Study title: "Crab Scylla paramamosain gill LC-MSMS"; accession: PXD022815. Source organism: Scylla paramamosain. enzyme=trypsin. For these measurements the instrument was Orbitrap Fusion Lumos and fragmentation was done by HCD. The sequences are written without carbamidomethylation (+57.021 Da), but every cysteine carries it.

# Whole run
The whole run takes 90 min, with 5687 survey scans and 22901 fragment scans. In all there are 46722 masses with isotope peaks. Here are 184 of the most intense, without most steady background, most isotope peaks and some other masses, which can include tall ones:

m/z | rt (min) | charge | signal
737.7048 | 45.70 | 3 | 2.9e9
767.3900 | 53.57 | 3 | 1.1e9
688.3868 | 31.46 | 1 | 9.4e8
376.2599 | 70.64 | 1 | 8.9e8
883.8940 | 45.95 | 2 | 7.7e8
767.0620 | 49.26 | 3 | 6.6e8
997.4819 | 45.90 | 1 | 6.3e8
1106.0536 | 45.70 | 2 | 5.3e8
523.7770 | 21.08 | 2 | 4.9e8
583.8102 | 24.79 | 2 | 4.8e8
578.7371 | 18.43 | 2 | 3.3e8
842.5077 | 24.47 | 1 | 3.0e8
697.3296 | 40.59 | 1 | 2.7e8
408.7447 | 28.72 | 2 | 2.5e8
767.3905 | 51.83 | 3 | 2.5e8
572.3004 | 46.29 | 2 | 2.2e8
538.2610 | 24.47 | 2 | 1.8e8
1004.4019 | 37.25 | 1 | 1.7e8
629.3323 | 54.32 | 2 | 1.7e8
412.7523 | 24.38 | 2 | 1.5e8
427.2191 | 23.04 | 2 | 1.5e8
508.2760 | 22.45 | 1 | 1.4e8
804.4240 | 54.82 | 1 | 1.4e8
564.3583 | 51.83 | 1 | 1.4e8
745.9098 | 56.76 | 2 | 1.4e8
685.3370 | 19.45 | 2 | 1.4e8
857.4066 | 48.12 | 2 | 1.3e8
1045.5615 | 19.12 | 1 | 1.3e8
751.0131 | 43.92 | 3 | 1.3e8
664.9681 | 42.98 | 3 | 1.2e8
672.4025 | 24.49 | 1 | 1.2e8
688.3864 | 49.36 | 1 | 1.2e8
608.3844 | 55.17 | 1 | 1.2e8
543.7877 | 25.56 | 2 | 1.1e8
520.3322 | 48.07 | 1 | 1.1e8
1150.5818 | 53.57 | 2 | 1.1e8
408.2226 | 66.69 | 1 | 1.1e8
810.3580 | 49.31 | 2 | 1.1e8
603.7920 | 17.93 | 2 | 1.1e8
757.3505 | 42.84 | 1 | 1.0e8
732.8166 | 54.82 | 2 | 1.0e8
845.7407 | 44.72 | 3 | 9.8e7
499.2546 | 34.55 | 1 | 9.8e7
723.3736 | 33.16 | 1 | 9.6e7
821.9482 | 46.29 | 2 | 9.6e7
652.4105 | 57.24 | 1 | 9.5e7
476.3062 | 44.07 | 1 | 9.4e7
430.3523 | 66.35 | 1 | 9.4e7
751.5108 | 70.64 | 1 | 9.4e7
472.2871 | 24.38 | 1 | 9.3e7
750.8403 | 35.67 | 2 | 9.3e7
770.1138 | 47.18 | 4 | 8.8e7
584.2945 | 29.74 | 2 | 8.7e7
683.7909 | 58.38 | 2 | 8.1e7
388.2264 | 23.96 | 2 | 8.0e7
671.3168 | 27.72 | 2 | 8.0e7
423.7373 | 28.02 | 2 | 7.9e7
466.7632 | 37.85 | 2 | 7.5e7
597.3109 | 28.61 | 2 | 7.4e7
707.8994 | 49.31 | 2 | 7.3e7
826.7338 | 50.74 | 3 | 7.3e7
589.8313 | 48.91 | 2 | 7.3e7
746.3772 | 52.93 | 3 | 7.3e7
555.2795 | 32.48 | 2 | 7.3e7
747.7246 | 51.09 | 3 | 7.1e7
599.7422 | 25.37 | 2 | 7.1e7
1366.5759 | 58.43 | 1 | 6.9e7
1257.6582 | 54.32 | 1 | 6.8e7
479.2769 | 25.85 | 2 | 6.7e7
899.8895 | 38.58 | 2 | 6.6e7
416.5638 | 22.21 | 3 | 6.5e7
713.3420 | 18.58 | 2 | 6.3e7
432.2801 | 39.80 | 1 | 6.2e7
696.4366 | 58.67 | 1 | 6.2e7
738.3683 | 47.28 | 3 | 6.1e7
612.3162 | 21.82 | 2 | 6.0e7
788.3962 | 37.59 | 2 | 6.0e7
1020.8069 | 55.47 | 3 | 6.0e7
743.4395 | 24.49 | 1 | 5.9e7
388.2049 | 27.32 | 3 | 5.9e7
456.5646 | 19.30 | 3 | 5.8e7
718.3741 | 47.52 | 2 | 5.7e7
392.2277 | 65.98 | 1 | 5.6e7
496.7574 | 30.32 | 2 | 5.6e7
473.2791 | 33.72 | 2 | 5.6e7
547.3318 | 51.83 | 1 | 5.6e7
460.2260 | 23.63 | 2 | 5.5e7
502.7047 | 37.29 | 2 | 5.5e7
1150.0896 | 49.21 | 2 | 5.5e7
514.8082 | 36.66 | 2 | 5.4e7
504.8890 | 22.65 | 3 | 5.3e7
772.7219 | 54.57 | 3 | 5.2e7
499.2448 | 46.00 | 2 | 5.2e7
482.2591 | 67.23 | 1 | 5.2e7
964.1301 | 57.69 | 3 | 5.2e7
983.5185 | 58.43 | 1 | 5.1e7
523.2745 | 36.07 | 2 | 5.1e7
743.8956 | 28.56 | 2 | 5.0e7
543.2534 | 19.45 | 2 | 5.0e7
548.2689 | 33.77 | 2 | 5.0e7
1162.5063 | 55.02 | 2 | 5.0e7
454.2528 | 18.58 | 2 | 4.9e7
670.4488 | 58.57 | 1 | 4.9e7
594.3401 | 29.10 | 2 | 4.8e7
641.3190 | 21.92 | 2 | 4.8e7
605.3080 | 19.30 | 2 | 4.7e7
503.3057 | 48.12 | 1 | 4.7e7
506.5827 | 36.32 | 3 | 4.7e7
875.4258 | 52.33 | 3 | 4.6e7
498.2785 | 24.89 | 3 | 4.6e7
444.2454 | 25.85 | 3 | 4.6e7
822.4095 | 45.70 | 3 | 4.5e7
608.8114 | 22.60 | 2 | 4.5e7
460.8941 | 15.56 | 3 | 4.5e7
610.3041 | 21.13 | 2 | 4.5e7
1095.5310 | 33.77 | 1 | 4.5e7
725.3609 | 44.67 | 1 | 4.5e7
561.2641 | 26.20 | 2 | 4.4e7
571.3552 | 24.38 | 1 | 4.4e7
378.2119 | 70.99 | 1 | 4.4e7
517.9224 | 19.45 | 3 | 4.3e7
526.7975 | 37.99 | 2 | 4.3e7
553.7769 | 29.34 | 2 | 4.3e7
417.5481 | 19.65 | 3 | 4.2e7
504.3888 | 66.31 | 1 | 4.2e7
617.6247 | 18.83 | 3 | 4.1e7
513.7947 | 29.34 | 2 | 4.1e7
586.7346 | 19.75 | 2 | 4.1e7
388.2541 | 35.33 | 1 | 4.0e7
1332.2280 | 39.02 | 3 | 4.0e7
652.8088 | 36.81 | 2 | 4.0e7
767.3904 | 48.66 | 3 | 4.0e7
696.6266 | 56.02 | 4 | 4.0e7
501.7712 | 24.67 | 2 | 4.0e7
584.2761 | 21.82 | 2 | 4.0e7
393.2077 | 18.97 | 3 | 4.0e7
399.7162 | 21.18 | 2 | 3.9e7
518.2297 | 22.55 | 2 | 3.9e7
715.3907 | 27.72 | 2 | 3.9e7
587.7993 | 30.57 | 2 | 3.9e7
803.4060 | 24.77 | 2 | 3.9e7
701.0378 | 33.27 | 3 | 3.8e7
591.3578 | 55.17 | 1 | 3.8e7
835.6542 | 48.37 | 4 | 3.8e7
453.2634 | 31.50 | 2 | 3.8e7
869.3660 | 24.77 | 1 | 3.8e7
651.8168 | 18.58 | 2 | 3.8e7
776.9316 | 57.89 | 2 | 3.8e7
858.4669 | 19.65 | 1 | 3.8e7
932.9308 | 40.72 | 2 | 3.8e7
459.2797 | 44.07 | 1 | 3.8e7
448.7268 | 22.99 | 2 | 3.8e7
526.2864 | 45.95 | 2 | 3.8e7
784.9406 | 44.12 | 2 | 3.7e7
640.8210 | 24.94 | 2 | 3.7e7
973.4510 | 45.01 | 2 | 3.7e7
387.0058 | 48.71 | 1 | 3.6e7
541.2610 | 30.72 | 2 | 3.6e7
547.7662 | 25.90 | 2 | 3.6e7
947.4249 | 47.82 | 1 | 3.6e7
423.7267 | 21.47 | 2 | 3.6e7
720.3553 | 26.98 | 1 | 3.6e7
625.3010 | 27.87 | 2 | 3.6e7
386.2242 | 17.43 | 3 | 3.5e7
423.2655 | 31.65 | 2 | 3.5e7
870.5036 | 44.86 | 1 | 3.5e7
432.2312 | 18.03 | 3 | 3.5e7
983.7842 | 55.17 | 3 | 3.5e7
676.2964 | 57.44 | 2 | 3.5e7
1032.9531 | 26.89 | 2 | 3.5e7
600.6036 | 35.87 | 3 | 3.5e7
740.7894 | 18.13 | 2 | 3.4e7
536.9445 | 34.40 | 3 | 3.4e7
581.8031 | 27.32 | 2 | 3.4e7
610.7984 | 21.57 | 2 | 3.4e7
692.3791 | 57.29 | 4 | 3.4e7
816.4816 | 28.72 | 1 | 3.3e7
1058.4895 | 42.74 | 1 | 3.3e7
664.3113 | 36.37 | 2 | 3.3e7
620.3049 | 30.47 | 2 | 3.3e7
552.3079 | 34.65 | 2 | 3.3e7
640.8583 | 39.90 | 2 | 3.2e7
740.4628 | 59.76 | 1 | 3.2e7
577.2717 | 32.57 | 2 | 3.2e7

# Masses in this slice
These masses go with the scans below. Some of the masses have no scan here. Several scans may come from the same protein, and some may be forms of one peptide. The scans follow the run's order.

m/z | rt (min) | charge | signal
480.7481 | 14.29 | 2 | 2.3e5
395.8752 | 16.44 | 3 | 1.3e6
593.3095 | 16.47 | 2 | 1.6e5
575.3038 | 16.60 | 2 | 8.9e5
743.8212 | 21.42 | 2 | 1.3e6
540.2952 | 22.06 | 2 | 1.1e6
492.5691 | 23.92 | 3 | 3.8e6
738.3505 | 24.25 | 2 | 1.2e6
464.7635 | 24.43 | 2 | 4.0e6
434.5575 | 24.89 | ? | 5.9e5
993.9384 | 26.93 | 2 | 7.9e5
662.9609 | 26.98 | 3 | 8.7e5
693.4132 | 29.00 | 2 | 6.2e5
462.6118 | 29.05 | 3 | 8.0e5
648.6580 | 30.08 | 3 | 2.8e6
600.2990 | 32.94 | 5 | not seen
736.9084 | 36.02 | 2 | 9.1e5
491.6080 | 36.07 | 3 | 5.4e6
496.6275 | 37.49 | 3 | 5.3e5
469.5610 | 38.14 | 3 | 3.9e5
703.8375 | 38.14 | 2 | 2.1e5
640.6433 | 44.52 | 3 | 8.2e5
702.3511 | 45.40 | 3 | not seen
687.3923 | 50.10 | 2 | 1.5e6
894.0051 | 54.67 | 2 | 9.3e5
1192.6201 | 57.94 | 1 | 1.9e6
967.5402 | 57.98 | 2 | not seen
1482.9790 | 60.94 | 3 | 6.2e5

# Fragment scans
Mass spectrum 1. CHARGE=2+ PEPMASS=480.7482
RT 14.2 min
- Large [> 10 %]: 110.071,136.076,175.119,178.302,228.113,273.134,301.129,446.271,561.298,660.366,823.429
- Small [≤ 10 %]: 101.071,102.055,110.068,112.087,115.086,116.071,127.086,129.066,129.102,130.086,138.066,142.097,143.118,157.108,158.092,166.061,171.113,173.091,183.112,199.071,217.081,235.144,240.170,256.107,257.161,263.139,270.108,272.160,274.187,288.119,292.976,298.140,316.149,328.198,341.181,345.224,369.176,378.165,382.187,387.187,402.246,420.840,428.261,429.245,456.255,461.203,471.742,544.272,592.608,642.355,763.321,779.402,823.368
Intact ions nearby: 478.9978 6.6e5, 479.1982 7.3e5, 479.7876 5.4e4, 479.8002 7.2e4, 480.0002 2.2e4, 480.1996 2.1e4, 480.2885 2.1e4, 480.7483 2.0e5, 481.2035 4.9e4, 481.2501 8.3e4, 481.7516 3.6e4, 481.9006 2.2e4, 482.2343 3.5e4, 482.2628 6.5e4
ID: HYVDTAVR - very high
Fragment ions: 110.071 -> imm H, 112.087 -> imm R-NH3, 136.076 -> imm Y, 143.118 -> internal AV-CO, 157.108 -> y1-H2O, 158.092 -> y1-NH3, 171.113 -> internal AV, 173.091 -> internal TA, 175.119 -> y1, 199.071 -> internal DT-H2O, 217.081 -> internal DT, 235.144 -> internal YV-CO, 257.161 -> y2-NH3, 263.139 -> internal YV, 270.108 -> internal DTA-H2O, 272.160 -> internal TAV, 273.134 -> a2, 274.187 -> y2, 288.119 -> internal DTA, 298.140 -> internal VDT-H2O, 301.129 -> b2, 316.149 -> internal VDT, 328.198 -> y3-NH3, 345.224 -> y3, 378.165 -> internal YVD, 382.187 -> b3-H2O, 387.187 -> internal VDTA, 428.261 -> y4-H2O, 429.245 -> y4-NH3, 446.271 -> y4, 471.742 -> prec-H2O^2, 544.272 -> y5-NH3, 561.298 -> y5, 642.355 -> y6-H2O, 660.366 -> y6, 823.429 -> y7

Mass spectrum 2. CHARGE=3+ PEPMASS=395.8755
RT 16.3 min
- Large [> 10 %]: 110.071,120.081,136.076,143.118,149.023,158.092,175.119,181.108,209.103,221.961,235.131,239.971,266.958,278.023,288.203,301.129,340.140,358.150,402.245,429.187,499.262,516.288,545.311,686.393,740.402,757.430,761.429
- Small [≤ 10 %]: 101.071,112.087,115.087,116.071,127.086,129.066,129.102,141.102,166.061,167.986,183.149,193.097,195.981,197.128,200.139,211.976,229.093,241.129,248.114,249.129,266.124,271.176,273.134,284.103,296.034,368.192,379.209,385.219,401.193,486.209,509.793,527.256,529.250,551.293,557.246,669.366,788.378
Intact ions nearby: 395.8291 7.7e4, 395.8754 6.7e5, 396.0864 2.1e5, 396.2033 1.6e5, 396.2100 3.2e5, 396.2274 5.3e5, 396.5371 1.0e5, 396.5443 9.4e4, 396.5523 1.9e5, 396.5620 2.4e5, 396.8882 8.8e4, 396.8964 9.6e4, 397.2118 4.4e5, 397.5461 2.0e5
ID: AGYHAGINNLR - very high
Fragment ions: 101.071 -> a2, 110.071 -> imm H, 112.087 -> imm R-NH3, 129.066 -> b2, 136.076 -> imm Y, 158.092 -> y1-NH3, 175.119 -> y1, 181.108 -> internal HA-CO, 209.103 -> internal HA, 229.093 -> internal NN, 266.124 -> internal HAG, 271.176 -> y2-NH3, 273.134 -> internal YH-CO, 288.203 -> y2, 301.129 -> internal YH, 358.150 -> internal GYH, 379.209 -> internal HAGI, 385.219 -> y3-NH3, 401.193 -> a4, 402.245 -> y3, 429.187 -> b4, 499.262 -> y4-NH3, 516.288 -> y4, 529.250 -> a6, 557.246 -> b6, 669.366 -> y6-NH3, 686.393 -> y6, 740.402 -> y7-NH3, 757.430 -> y7

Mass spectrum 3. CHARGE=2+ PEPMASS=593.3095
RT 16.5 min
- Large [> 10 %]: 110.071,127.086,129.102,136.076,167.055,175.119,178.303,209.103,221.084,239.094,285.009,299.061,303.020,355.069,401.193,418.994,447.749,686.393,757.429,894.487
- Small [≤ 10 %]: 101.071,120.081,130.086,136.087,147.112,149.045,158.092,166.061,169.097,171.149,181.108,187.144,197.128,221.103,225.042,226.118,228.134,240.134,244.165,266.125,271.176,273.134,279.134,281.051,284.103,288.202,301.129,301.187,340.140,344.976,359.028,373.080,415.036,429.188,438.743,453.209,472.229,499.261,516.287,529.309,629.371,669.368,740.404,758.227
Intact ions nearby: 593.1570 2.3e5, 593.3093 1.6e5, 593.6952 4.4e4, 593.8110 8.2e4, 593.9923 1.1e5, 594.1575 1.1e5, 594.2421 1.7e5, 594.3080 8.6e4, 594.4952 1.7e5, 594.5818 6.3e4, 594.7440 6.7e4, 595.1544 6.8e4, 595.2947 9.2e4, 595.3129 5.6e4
Same neutral mass as scan 2, in a different charge state and at about the same time. The peaks in common include that scan's b4, y1, y2, y4, y6 and y7.
ID: AGYHAGINNLR - very high
Fragment ions: 101.071 -> a2, 110.071 -> imm H, 136.076 -> imm Y, 158.092 -> y1-NH3, 175.119 -> y1, 181.108 -> internal HA-CO, 209.103 -> internal HA, 228.134 -> internal IN, 266.125 -> internal HAG, 271.176 -> y2-NH3, 273.134 -> internal YH-CO, 288.202 -> y2, 301.129 -> internal YH, 401.193 -> a4, 429.188 -> b4, 447.749 -> y8^2, 499.261 -> y4-NH3, 516.287 -> y4, 629.371 -> y5, 669.368 -> y6-NH3, 686.393 -> y6, 740.404 -> y7-NH3, 757.429 -> y7, 894.487 -> y8

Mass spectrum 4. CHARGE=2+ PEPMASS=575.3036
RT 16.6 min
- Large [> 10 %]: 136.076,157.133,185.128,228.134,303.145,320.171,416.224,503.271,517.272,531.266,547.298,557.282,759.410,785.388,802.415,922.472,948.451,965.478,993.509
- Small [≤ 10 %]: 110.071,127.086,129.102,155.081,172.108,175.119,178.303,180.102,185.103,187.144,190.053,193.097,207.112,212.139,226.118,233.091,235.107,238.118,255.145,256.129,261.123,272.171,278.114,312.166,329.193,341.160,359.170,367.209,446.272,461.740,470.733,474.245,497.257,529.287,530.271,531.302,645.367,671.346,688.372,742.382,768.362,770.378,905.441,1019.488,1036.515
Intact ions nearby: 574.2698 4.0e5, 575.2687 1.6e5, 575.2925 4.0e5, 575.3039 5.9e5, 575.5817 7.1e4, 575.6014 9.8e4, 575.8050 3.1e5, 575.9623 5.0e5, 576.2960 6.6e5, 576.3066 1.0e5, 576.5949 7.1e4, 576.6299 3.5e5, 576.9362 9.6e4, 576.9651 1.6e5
ID: none found

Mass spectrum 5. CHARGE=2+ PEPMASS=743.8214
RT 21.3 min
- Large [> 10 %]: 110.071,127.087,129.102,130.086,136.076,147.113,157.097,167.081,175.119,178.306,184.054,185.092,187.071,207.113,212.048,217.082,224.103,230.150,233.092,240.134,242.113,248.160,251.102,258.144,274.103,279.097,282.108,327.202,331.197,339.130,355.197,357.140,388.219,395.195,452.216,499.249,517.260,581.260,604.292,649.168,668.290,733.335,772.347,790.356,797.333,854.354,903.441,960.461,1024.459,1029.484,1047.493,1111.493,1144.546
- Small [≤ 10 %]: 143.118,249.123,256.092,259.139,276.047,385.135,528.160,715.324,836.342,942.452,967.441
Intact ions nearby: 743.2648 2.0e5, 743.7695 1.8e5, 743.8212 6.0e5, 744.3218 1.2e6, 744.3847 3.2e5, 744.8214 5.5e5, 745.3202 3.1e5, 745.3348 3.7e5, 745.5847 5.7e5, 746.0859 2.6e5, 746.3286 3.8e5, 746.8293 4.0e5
ID: YDPSGLGESEGM(ox)TK - very high
Fragment ions: 129.102 -> y1-H2O, 130.086 -> y1-NH3, 136.076 -> imm Y, 147.113 -> y1, 224.103 -> internal PSG-H2O, 230.150 -> y2-H2O, 240.134 -> internal SGL-H2O, 242.113 -> internal PSG, 248.160 -> y2, 251.102 -> a2, 256.092 -> internal GES-H2O, 258.144 -> internal SGL, 274.103 -> internal GES, 279.097 -> b2, 331.197 -> y3-CH4SO, 355.197 -> internal PSGL, 357.140 -> internal DPSG, 388.219 -> y4-CH4SO, 395.195 -> y3, 452.216 -> y4, 517.260 -> y5-CH4SO, 581.260 -> y5, 604.292 -> y6-CH4SO, 668.290 -> y6, 733.335 -> y7-CH4SO, 790.356 -> y8-CH4SO, 797.333 -> y7, 836.342 -> y8-H2O, 854.354 -> y8, 903.441 -> y9-CH4SO, 960.461 -> y10-CH4SO, 967.441 -> y9, 1024.459 -> y10, 1047.493 -> y11-CH4SO, 1111.493 -> y11, 1144.546 -> y12-CH4SO

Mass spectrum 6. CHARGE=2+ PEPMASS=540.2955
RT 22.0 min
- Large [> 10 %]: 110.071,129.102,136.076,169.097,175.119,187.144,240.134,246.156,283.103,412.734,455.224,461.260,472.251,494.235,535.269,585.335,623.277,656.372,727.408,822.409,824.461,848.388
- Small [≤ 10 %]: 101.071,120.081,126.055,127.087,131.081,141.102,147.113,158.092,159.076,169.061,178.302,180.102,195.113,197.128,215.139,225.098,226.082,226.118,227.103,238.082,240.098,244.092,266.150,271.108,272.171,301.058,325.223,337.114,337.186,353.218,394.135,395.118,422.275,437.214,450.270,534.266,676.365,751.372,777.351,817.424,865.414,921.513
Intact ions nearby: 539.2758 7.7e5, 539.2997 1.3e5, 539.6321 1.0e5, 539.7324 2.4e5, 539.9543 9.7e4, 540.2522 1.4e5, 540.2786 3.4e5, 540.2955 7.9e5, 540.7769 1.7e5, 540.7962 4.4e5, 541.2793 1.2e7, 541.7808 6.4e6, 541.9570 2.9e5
ID: SAPPAALPEAR - very high
Fragment ions: 131.081 -> a2, 141.102 -> internal AP-CO, 158.092 -> y1-NH3, 159.076 -> b2, 169.097 -> internal AP, 175.119 -> y1, 195.113 -> internal PP, 227.103 -> internal PE, 240.134 -> internal PAA, 246.156 -> y2, 266.150 -> internal APP, 337.186 -> internal APPA, 353.218 -> internal PAAL, 412.734 -> y8^2, 450.270 -> internal PPAAL, 455.224 -> y4-NH3, 461.260 -> y9^2, 472.251 -> y4, 585.335 -> y5, 656.372 -> y6, 727.408 -> y7, 824.461 -> y8, 921.513 -> y9

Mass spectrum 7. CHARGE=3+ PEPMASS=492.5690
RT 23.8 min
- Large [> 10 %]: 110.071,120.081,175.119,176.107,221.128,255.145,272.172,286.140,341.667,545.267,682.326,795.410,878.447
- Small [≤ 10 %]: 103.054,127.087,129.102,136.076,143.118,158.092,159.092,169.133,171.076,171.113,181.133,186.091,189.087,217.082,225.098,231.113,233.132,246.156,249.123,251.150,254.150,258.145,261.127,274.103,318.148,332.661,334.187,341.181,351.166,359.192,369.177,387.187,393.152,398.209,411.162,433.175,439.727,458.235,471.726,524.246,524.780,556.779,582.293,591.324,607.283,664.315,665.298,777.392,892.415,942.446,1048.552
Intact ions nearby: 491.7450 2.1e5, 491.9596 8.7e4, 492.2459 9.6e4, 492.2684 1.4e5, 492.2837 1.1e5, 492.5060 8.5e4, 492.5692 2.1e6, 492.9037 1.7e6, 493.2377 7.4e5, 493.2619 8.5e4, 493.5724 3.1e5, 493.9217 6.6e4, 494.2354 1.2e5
ID: FTDGLM(ox)IHSGEPR - very high
Fragment ions: 110.071 -> imm H, 120.081 -> imm F, 143.118 -> internal GL-CO, 158.092 -> y1-NH3, 171.113 -> internal GL, 175.119 -> y1, 189.087 -> internal TD-CO, 217.082 -> internal TD, 221.128 -> a2, 225.098 -> internal HS, 231.113 -> b2-H2O, 233.132 -> internal LM(ox)-CO, 249.123 -> b2, 251.150 -> internal IH, 255.145 -> y2-NH3, 261.127 -> internal LM(ox), 272.172 -> y2, 274.103 -> internal TDG, 286.140 -> internal DGL, 318.148 -> internal GLM(ox), 332.661 -> y6-H2O^2, 341.667 -> y6^2, 387.187 -> internal TDGL, 398.209 -> y7^2, 411.162 -> internal HSGE, 433.175 -> internal DGLM(ox), 439.727 -> y8-CH4SO^2, 458.235 -> y4, 471.726 -> y8^2, 524.780 -> y10-CH4SO^2, 545.267 -> y5, 556.779 -> y10^2, 664.315 -> y6-H2O, 665.298 -> y6-NH3, 682.326 -> y6, 777.392 -> y7-H2O, 795.410 -> y7, 878.447 -> y8-CH4SO, 942.446 -> y8, 1048.552 -> y10-CH4SO

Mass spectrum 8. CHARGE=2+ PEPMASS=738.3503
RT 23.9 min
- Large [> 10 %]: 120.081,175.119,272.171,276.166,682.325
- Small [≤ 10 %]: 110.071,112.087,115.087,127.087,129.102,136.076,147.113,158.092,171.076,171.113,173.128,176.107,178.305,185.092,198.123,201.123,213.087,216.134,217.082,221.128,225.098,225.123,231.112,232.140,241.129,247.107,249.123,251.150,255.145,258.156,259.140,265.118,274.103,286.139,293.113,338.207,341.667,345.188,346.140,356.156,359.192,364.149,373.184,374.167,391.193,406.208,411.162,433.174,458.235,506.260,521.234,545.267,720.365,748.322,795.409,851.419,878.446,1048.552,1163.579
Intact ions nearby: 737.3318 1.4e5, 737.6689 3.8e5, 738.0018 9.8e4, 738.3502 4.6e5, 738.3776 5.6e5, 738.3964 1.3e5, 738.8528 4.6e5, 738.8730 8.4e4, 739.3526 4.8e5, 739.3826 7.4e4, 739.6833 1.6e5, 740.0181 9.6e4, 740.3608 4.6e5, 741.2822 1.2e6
Same neutral mass as scan 7, at another charge and at about the same time. The peaks in common include scan 7's b2, y1, y2, y4, y5, y6, y6^2 and y7.
ID: FTDGLM(ox)IHSGEPR - very high
Fragment ions: 110.071 -> imm H, 112.087 -> imm R-NH3, 120.081 -> imm F, 158.092 -> y1-NH3, 175.119 -> y1, 221.128 -> a2, 231.112 -> b2-H2O, 249.123 -> b2, 255.145 -> y2-NH3, 272.171 -> y2, 274.103 -> internal TDG, 286.139 -> internal DGL, 341.667 -> y6^2, 346.140 -> b3-H2O, 364.149 -> b3, 411.162 -> internal HSGE, 433.174 -> internal DGLM(ox), 458.235 -> y4, 545.267 -> y5, 682.325 -> y6, 795.409 -> y7, 878.446 -> y8-CH4SO, 1048.552 -> y10-CH4SO, 1163.579 -> y11-CH4SO

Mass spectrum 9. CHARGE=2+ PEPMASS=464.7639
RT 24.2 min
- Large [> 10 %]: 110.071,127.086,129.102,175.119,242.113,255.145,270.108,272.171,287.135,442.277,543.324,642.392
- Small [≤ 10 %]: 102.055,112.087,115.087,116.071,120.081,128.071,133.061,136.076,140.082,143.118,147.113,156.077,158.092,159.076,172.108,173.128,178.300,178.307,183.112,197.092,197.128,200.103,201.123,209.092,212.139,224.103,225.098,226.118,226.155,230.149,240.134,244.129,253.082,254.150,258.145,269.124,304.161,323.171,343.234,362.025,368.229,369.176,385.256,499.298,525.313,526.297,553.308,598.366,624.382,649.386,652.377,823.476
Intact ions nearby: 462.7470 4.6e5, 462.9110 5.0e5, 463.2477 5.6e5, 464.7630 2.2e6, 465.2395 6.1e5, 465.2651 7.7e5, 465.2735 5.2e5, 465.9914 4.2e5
ID: DK(carb)VTGLPR - moderate / (carb)-DKVTGLPR - very low
These differ only in where the modification sits.
Fragment ions (top candidate): 112.087 -> imm R-NH3, 158.092 -> y1-NH3, 159.076 -> internal TG, 173.128 -> internal VT-CO, 175.119 -> y1, 183.112 -> internal VT-H2O, 201.123 -> internal VT, 240.134 -> internal VTG-H2O, 244.129 -> b4^2, 255.145 -> y2-NH3, 258.145 -> internal VTG, 269.124 -> b2-H2O, 270.108 -> b2-NH3, 272.171 -> y2, 287.135 -> b2, 368.229 -> y3-NH3, 369.176 -> b3-NH3, 385.256 -> y3, 442.277 -> y4, 525.313 -> y5-H2O, 526.297 -> y5-NH3, 543.324 -> y5, 624.382 -> y6-H2O, 642.392 -> y6

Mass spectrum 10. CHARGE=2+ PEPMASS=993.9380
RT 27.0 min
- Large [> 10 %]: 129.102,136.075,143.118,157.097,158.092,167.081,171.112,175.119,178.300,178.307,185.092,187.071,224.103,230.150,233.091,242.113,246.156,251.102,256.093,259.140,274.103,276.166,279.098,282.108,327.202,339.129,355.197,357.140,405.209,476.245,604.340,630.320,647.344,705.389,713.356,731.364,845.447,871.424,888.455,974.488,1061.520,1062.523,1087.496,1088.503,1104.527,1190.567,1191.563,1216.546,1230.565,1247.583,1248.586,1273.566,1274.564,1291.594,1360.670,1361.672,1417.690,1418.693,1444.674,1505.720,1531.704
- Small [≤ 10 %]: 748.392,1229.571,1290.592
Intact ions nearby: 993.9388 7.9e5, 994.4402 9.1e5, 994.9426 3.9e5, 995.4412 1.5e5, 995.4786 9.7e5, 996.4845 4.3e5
ID: YDPSGLGESEGM(ox)TK(carb)AETR - low
Fragment ions: 136.075 -> imm Y, 158.092 -> y1-NH3, 175.119 -> y1, 224.103 -> internal PSG-H2O, 242.113 -> internal PSG, 251.102 -> a2, 256.093 -> internal GES-H2O, 259.140 -> y2-NH3, 274.103 -> internal GES, 276.166 -> y2, 279.098 -> b2, 355.197 -> internal PSGL, 357.140 -> internal DPSG, 405.209 -> y3, 476.245 -> y4, 630.320 -> y5-NH3, 647.344 -> y5, 731.364 -> y6-NH3, 748.392 -> y6, 888.455 -> y8-CH4SO, 1104.527 -> y10-CH4SO, 1290.592 -> y12-CH4SO

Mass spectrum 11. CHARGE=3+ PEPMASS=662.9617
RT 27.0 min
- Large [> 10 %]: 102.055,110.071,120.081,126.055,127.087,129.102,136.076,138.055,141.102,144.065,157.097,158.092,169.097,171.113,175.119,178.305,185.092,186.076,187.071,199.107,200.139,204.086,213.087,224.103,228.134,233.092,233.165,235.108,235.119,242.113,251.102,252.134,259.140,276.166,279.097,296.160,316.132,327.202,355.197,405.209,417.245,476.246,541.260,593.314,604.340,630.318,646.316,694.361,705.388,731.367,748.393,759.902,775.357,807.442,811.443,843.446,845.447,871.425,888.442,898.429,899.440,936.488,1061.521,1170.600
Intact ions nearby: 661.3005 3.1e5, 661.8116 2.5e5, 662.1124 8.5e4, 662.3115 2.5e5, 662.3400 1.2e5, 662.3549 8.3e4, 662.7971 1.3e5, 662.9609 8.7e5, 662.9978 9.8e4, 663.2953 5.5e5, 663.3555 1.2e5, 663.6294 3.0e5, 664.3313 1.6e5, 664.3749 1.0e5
ID: YDPSGLGESEGM(ox)TK(carb)AETR - very low
Fragment ions: 102.055 -> imm E, 136.076 -> imm Y, 158.092 -> y1-NH3, 175.119 -> y1, 224.103 -> internal PSG-H2O, 228.134 -> internal GLG, 242.113 -> internal PSG, 251.102 -> a2, 259.140 -> y2-NH3, 276.166 -> y2, 279.097 -> b2, 355.197 -> internal PSGL, 405.209 -> y3, 476.246 -> y4, 541.260 -> internal PSGLGE, 630.318 -> y5-NH3, 731.367 -> y6-NH3, 748.393 -> y6

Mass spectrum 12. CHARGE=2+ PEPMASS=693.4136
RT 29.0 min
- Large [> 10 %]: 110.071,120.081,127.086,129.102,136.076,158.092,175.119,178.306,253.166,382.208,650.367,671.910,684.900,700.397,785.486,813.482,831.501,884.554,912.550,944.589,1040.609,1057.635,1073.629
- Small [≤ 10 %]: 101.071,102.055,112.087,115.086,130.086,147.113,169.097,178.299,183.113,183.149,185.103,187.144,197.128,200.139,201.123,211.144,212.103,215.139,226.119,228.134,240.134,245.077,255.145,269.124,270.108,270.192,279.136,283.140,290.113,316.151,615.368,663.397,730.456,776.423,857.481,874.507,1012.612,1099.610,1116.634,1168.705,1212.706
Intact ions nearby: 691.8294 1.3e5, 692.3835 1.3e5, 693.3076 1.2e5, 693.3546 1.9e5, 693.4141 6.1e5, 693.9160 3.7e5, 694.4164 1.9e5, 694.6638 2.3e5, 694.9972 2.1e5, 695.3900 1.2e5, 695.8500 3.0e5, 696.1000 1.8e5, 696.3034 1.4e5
ID: IRELTSLVQK(carb)R - high
Fragment ions: 101.071 -> imm Q, 102.055 -> imm E, 112.087 -> imm R-NH3, 158.092 -> y1-NH3, 175.119 -> y1, 253.166 -> b2-NH3, 270.192 -> b2, 382.208 -> b3-NH3, 684.900 -> prec-NH3^2, 700.397 -> b6, 785.486 -> a7, 813.482 -> b7, 857.481 -> y7-NH3, 874.507 -> y7, 884.554 -> a8, 912.550 -> b8, 1012.612 -> a9, 1040.609 -> b9, 1099.610 -> y9-NH3, 1116.634 -> y9

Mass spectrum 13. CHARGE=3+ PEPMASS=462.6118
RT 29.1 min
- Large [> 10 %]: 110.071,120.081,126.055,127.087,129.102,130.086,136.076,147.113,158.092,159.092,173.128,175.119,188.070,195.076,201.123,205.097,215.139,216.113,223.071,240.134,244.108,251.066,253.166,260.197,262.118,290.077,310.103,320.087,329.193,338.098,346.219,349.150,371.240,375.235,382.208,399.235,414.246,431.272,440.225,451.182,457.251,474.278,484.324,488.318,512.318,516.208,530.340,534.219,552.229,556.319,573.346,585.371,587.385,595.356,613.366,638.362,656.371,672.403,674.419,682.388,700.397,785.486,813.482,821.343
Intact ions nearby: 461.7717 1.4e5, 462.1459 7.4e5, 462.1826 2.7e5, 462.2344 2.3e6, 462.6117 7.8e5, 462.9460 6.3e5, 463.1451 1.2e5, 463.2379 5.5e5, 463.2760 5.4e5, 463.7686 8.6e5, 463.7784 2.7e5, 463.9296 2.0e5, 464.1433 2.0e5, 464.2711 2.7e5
Same neutral mass as scan 12, in a different charge state and at about the same time. Recurring here: scan 12's b6, b7 and y1.
ID: IRELTSLVQK(carb)R - high
Fragment ions: 127.087 -> b2-NH3^2, 158.092 -> y1-NH3, 175.119 -> y1, 253.166 -> b2-NH3, 329.193 -> y2-NH3, 346.219 -> y2, 371.240 -> a3, 382.208 -> b3-NH3, 399.235 -> b3, 457.251 -> y3-NH3, 474.278 -> y3, 484.324 -> a4, 512.318 -> b4, 556.319 -> y4-NH3, 573.346 -> y4, 585.371 -> a5, 595.356 -> b5-H2O, 613.366 -> b5, 672.403 -> a6, 682.388 -> b6-H2O, 700.397 -> b6, 785.486 -> a7, 813.482 -> b7

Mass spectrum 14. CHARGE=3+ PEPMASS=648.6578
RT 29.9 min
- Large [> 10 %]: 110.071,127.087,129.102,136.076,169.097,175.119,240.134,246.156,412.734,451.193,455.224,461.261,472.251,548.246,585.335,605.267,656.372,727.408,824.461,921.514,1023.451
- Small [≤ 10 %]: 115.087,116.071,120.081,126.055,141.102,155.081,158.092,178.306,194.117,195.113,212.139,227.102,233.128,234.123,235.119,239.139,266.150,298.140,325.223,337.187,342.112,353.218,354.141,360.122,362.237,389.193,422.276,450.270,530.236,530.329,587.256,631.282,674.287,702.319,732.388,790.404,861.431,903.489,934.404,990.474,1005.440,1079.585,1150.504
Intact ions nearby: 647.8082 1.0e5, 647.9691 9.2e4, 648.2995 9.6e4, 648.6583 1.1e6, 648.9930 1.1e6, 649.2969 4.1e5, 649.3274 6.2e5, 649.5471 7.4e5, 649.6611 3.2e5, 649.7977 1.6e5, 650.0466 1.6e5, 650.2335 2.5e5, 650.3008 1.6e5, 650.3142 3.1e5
Relative to scan 6, the neutral mass is about 864.38 Da heavier. Shared peaks include that scan's y4, y5, y6, y7, y8, y8^2, y9 and y9^2. Moved by the same mass: scan 6's b2 to 1023.451 (b10 here).
ID: GPPHTDPYSAPPAALPEAR - very high
Fragment ions: 110.071 -> imm H, 127.087 -> a2, 136.076 -> imm Y, 141.102 -> internal AP-CO, 155.081 -> b2, 158.092 -> y1-NH3, 169.097 -> internal AP, 175.119 -> y1, 195.113 -> internal PP, 227.102 -> internal PE, 234.123 -> b3-H2O, 235.119 -> internal PH, 240.134 -> internal PAA, 246.156 -> y2, 266.150 -> internal APP, 298.140 -> internal PEA, 337.187 -> internal APPA, 353.218 -> internal PAAL, 354.141 -> internal HTD, 389.193 -> b4, 412.734 -> y8^2, 450.270 -> internal PPAAL, 451.193 -> internal PHTD, 455.224 -> y4-NH3, 461.261 -> y9^2, 472.251 -> y4, 548.246 -> internal PPHTD, 585.335 -> y5, 587.256 -> b6-H2O, 605.267 -> b6, 656.372 -> y6, 702.319 -> b7, 727.408 -> y7, 824.461 -> y8, 921.514 -> y9, 934.404 -> b9-H2O, 1005.440 -> b10-H2O, 1023.451 -> b10, 1079.585 -> y11

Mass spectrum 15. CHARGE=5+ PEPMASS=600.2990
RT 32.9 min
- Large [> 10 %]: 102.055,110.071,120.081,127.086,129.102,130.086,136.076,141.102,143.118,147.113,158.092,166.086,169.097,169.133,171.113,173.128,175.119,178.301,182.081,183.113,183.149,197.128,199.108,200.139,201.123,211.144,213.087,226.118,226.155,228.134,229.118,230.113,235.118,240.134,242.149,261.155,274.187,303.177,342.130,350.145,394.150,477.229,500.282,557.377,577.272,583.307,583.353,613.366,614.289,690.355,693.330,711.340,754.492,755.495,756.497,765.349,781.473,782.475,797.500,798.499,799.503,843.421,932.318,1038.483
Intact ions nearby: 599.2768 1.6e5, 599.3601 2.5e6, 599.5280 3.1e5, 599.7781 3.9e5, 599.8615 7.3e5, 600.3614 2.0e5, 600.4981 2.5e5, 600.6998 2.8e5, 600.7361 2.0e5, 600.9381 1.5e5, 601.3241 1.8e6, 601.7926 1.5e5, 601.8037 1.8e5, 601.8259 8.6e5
ID: TPLPDHINIVEPKEEVM(ox)PTEPHSENK at M+1 - high
Fragment ions: 102.055 -> imm E, 110.071 -> imm H, 129.102 -> y1-H2O, 130.086 -> y1-NH3, 147.113 -> y1, 171.113 -> a2, 199.108 -> b2, 230.113 -> y4-H2O^2, 261.155 -> y2, 477.229 -> y4, 614.289 -> y5, 693.330 -> y6-H2O, 711.340 -> y6, 1038.483 -> y9

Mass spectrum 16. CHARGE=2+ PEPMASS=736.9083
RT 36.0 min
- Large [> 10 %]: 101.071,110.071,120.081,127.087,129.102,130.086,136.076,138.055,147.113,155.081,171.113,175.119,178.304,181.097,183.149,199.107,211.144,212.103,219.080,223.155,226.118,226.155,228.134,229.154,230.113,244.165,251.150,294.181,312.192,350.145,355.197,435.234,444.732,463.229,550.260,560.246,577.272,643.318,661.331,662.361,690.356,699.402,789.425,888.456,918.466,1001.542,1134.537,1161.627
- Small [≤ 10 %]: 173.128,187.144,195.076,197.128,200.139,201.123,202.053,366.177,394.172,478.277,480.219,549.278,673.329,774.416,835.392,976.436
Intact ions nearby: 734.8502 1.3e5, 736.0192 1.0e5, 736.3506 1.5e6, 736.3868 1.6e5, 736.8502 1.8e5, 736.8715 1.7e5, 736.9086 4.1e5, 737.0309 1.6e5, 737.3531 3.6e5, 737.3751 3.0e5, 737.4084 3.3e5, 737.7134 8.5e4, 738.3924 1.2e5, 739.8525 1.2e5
ID: TPLPDHINIVEPK - very high
Fragment ions: 110.071 -> imm H, 129.102 -> y1-H2O, 130.086 -> y1-NH3, 147.113 -> y1, 171.113 -> a2, 181.097 -> b2-H2O, 199.107 -> b2, 226.155 -> y2-H2O, 244.165 -> y2, 294.181 -> b3-H2O, 312.192 -> b3, 350.145 -> internal PDH, 355.197 -> y3-H2O, 366.177 -> internal DHI, 444.732 -> b8^2, 463.229 -> internal LPDH, 478.277 -> internal HINI, 480.219 -> internal DHIN, 577.272 -> internal PDHIN, 643.318 -> b6-H2O, 661.331 -> b6, 690.356 -> internal PDHINI, 699.402 -> y6, 774.416 -> b7, 888.456 -> b8, 1001.542 -> b9, 1161.627 -> y10

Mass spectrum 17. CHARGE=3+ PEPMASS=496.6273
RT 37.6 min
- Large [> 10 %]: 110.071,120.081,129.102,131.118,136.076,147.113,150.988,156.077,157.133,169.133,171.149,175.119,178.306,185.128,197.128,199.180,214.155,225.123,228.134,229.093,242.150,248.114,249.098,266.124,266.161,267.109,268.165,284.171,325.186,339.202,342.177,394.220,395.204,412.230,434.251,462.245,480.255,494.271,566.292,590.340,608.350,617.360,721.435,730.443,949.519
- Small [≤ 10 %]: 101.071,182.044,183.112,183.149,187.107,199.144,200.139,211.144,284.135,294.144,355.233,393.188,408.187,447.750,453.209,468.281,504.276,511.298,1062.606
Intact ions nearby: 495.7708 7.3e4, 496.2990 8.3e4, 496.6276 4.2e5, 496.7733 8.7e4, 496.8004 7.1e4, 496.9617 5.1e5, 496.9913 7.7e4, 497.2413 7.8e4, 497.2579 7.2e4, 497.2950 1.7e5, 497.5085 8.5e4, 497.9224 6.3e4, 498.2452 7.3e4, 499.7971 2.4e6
ID: AILQLNNLPVQHK - very high
Fragment ions: 101.071 -> imm Q, 110.071 -> imm H, 129.102 -> y1-H2O, 147.113 -> y1, 157.133 -> a2, 185.128 -> b2, 266.161 -> y2-H2O, 284.171 -> y2, 325.186 -> internal NLP, 342.177 -> internal LNN, 355.233 -> internal ILQ, 394.220 -> y3-H2O, 395.204 -> y3-NH3, 412.230 -> y3, 462.245 -> internal PVQH, 494.271 -> y4-NH3, 511.298 -> y4, 608.350 -> y5, 721.435 -> y6, 949.519 -> y8, 1062.606 -> y9

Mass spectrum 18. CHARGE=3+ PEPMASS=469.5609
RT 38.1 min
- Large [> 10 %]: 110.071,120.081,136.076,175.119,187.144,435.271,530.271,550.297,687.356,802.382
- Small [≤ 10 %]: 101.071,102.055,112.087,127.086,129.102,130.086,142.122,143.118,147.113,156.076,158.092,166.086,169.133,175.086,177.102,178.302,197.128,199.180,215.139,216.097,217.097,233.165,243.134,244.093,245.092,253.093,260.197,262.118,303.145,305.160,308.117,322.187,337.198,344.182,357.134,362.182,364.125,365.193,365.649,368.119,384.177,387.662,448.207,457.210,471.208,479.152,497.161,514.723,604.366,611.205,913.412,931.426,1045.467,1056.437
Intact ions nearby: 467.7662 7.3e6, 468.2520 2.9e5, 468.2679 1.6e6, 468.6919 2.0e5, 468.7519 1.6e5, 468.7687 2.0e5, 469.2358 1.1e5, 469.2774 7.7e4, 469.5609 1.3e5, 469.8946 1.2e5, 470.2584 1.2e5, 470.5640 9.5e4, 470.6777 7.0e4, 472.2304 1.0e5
ID: TIFNEDHDIFR - very high
Fragment ions: 102.055 -> imm E, 110.071 -> imm H, 112.087 -> imm R-NH3, 120.081 -> imm F, 158.092 -> y1-NH3, 175.119 -> y1, 187.144 -> a2, 197.128 -> b2-H2O, 215.139 -> b2, 216.097 -> internal NE-CO, 244.093 -> internal NE, 253.093 -> internal DH, 262.118 -> internal FN, 305.160 -> y2-NH3, 322.187 -> y2, 344.182 -> y5^2, 368.119 -> internal DHD, 435.271 -> y3, 457.210 -> y7-H2O^2, 497.161 -> internal EDHD, 514.723 -> y8-NH3^2, 550.297 -> y4, 687.356 -> y5, 802.382 -> y6, 913.412 -> y7-H2O, 931.426 -> y7, 1045.467 -> y8

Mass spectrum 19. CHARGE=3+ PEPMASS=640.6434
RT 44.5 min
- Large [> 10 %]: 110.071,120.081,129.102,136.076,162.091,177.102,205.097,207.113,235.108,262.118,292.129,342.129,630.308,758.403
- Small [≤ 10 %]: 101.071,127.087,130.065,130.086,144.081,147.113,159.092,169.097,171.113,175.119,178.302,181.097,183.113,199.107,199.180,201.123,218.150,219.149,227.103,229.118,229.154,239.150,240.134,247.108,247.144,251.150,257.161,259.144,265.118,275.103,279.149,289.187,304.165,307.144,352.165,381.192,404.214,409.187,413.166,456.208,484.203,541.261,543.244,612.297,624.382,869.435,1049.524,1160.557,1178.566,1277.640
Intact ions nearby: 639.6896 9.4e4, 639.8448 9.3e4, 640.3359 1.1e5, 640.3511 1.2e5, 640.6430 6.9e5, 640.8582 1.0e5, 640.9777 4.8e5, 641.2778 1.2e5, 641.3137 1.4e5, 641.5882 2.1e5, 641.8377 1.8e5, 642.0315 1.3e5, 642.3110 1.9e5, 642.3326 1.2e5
ID: SFGFGFVEYQKPEDAAK - very high
Fragment ions: 101.071 -> imm Q, 120.081 -> imm F, 129.102 -> y1-H2O, 130.086 -> y1-NH3, 136.076 -> imm Y, 147.113 -> y1, 177.102 -> internal FG-CO, 199.107 -> internal PE-CO, 201.123 -> y2-NH3, 205.097 -> internal FG, 207.113 -> a2, 218.150 -> y2, 219.149 -> internal FV-CO, 227.103 -> internal PE, 229.118 -> internal VE, 235.108 -> b2, 247.144 -> internal FV, 257.161 -> internal QK, 262.118 -> internal GFG, 289.187 -> y3, 292.129 -> b3, 304.165 -> internal GFV, 307.144 -> y6-NH3^2, 342.129 -> internal PED, 352.165 -> internal FGF, 404.214 -> y4, 409.187 -> internal FGFG, 413.166 -> internal PEDA, 484.203 -> internal PEDAA, 612.297 -> y6-H2O, 630.308 -> y6, 758.403 -> y7, 869.435 -> y8-NH3, 1049.524 -> y9, 1160.557 -> y10-H2O, 1178.566 -> y10, 1277.640 -> y11

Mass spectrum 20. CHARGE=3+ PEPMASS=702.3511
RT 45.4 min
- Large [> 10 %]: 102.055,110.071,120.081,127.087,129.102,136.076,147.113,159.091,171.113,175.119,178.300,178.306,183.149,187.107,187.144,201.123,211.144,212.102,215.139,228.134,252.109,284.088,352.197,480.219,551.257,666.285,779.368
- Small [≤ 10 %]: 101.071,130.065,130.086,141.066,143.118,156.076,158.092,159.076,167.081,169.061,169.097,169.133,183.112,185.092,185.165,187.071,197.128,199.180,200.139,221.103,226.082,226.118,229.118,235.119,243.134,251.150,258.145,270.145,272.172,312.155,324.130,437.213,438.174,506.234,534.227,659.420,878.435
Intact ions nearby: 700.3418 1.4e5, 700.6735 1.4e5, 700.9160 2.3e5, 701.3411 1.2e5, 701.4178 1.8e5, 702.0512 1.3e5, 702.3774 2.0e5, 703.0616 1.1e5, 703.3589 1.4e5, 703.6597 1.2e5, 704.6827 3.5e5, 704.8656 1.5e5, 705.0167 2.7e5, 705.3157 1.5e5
ID: unidentified

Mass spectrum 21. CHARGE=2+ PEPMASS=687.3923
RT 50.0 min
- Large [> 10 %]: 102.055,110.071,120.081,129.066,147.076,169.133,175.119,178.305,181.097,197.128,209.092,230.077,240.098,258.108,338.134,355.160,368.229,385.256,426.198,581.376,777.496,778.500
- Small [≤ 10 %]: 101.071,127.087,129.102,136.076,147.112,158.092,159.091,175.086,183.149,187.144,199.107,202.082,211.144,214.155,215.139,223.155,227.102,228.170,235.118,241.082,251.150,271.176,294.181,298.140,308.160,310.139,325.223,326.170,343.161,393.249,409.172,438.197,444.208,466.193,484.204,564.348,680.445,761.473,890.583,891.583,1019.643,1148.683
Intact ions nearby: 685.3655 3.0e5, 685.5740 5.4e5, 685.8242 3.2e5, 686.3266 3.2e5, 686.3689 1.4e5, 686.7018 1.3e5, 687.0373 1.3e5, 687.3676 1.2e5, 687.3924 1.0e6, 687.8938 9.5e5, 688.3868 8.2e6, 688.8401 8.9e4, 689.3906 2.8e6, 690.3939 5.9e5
ID: EPEQIPVPVPLR - very high
Fragment ions: 101.071 -> imm Q, 102.055 -> a1, 158.092 -> y1-NH3, 175.119 -> y1, 199.107 -> a2, 209.092 -> b2-H2O, 227.102 -> b2, 271.176 -> y2-NH3, 294.181 -> internal PVP, 338.134 -> b3-H2O, 355.160 -> internal PEQ, 368.229 -> y3-NH3, 385.256 -> y3, 393.249 -> internal PVPV, 466.193 -> b4-H2O, 484.204 -> b4, 564.348 -> y5-NH3, 581.376 -> y5, 680.445 -> y6, 777.496 -> y7, 890.583 -> y8

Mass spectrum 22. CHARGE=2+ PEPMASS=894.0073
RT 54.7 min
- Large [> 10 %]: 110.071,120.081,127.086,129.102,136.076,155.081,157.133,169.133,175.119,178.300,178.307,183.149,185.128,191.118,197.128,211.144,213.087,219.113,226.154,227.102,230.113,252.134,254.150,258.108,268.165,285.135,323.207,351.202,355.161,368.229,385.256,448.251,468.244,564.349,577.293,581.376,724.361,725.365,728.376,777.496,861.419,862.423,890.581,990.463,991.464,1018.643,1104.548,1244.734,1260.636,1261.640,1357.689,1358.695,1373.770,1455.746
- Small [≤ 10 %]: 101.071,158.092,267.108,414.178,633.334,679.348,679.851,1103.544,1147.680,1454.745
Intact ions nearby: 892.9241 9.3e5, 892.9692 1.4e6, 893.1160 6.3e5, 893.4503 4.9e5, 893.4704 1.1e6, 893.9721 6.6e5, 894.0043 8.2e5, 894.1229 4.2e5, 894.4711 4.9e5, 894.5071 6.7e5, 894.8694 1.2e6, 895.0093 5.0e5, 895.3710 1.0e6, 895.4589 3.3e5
Against scan 21, the neutral mass is about 413.23 Da heavier. Shared peaks include that scan's y1, y3, y5, y7 and y8.
ID: ALTQEPEQIPVPVPLR - very high
Fragment ions: 101.071 -> imm Q, 157.133 -> a2, 158.092 -> y1-NH3, 175.119 -> y1, 185.128 -> b2, 268.165 -> b3-H2O, 355.161 -> internal QEP, 368.229 -> y3-NH3, 385.256 -> y3, 468.244 -> internal PEQI, 564.349 -> y5-NH3, 581.376 -> y5, 777.496 -> y7, 890.581 -> y8, 1018.643 -> y9, 1147.680 -> y10, 1244.734 -> y11, 1373.770 -> y12

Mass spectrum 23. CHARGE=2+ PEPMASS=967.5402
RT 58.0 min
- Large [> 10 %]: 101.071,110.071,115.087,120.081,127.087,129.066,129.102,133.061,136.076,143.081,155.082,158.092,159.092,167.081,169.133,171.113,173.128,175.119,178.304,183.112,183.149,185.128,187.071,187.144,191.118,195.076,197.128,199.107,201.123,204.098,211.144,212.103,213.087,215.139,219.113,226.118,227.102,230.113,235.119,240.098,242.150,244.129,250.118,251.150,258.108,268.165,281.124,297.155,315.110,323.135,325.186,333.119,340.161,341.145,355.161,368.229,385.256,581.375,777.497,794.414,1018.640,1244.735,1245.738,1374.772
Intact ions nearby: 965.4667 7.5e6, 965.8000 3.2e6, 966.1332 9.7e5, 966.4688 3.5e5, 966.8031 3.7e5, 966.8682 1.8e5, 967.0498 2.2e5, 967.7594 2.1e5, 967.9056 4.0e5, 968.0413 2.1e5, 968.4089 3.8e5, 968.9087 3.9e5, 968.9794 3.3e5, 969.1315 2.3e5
Compared with scan 22, the neutral mass is about 147.07 Da heavier. The peaks in common include scan 22's y1, y3, y5, y7, y9 and y11.
ID: FALTQEPEQIPVPVPLR - high
Fragment ions: 101.071 -> imm Q, 120.081 -> imm F, 158.092 -> y1-NH3, 175.119 -> y1, 191.118 -> a2, 219.113 -> b2, 355.161 -> internal QEP, 368.229 -> y3-NH3, 385.256 -> y3, 581.375 -> y5, 777.497 -> y7, 1018.640 -> y9, 1244.735 -> y11

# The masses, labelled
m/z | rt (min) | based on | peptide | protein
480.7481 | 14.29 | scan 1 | HYVDTAVR | 40S ribosomal protein S3 (A0AAW0TU93)
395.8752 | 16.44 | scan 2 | AGYHAGINNLR | Sxl-2 (A0A6M4APN6)
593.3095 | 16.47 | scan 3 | AGYHAGINNLR | Sxl-2 (A0A6M4APN6)
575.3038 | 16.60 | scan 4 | unknown | -
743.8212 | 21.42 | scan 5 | YDPSGLGESEGM(ox)TK | Serine aminopeptidase S33 domain-containing protein (A0AAW0U6F5)
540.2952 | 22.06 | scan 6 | SAPPAALPEAR | C-type lectin domain-containing protein (A0AAW0TJV0)
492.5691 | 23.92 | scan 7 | FTDGLM(ox)IHSGEPR | 40S ribosomal protein S3 (A0AAW0TU93)
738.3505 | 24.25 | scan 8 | FTDGLM(ox)IHSGEPR | 40S ribosomal protein S3 (A0AAW0TU93)
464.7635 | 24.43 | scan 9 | DK(carb)VTGLPR (site uncertain) | Sxl-2 (A0A6M4APN6)
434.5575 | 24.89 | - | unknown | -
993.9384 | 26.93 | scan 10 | YDPSGLGESEGM(ox)TK(carb)AETR (only a guess) | Serine aminopeptidase S33 domain-containing protein (A0AAW0U6F5), if the peptide is right
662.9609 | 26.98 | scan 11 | YDPSGLGESEGM(ox)TK(carb)AETR (only a guess) | Serine aminopeptidase S33 domain-containing protein (A0AAW0U6F5), if the peptide is right
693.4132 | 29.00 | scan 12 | IRELTSLVQK(carb)R | 40S ribosomal protein S3 (A0AAW0TU93)
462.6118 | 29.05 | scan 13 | IRELTSLVQK(carb)R | 40S ribosomal protein S3 (A0AAW0TU93)
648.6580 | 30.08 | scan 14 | GPPHTDPYSAPPAALPEAR | C-type lectin domain-containing protein (A0AAW0TJV0)
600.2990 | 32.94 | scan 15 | TPLPDHINIVEPKEEVM(ox)PTEPHSENK at M+1 | 40S ribosomal protein S3 (A0AAW0TU93)
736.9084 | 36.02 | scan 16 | TPLPDHINIVEPK | 40S ribosomal protein S3 (A0AAW0TU93)
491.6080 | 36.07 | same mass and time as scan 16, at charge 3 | TPLPDHINIVEPK | 40S ribosomal protein S3 (A0AAW0TU93)
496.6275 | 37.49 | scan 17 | AILQLNNLPVQHK | Sxl-2 (A0A6M4APN6)
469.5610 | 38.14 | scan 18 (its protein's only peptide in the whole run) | TIFNEDHDIFR | Long-chain specific acyl-CoA dehydrogenase, mitochondrial (A0AAW0U8I0) (rests on one peptide)
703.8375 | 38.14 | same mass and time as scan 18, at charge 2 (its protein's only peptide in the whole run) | TIFNEDHDIFR | Long-chain specific acyl-CoA dehydrogenase, mitochondrial (A0AAW0U8I0) (rests on one peptide)
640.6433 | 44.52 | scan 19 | SFGFGFVEYQKPEDAAK | Sxl-2 (A0A6M4APN6)
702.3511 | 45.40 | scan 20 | unknown | -
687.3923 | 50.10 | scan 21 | EPEQIPVPVPLR | Serine aminopeptidase S33 domain-containing protein (A0AAW0U6F5)
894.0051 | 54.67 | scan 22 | ALTQEPEQIPVPVPLR | Serine aminopeptidase S33 domain-containing protein (A0AAW0U6F5)
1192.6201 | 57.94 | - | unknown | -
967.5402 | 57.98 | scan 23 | FALTQEPEQIPVPVPLR | Serine aminopeptidase S33 domain-containing protein (A0AAW0U6F5)
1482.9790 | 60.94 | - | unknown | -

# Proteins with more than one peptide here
- Scans 1, 7, 8, 12, 13, 15 and 16: 5 peptides of 40S ribosomal protein S3 (O3P69_017014, A0AAW0TU93). These scans cover residues 66-76, 152-164, 166-173 and 202-227 of its 247 residues.
- Scans 2, 3, 9, 17 and 19: 4 peptides of Sxl-2 (O3P69_018040, A0A6M4APN6). These scans cover residues 59-88, 139-146 and 195-205 of its 322 residues.
- Scans 5, 21, 22 and 23: 4 peptides of Serine aminopeptidase S33 domain-containing protein (O3P69_006089, A0AAW0U6F5). These scans cover residues 240-253 and 361-377 of its 442 residues. Scans 10 and 11 may belong here too.
- Scans 6 and 14: 2 peptides of C-type lectin domain-containing protein (O3P69_020088, A0AAW0TJV0). These scans cover residues 254-272 of its 327 residues.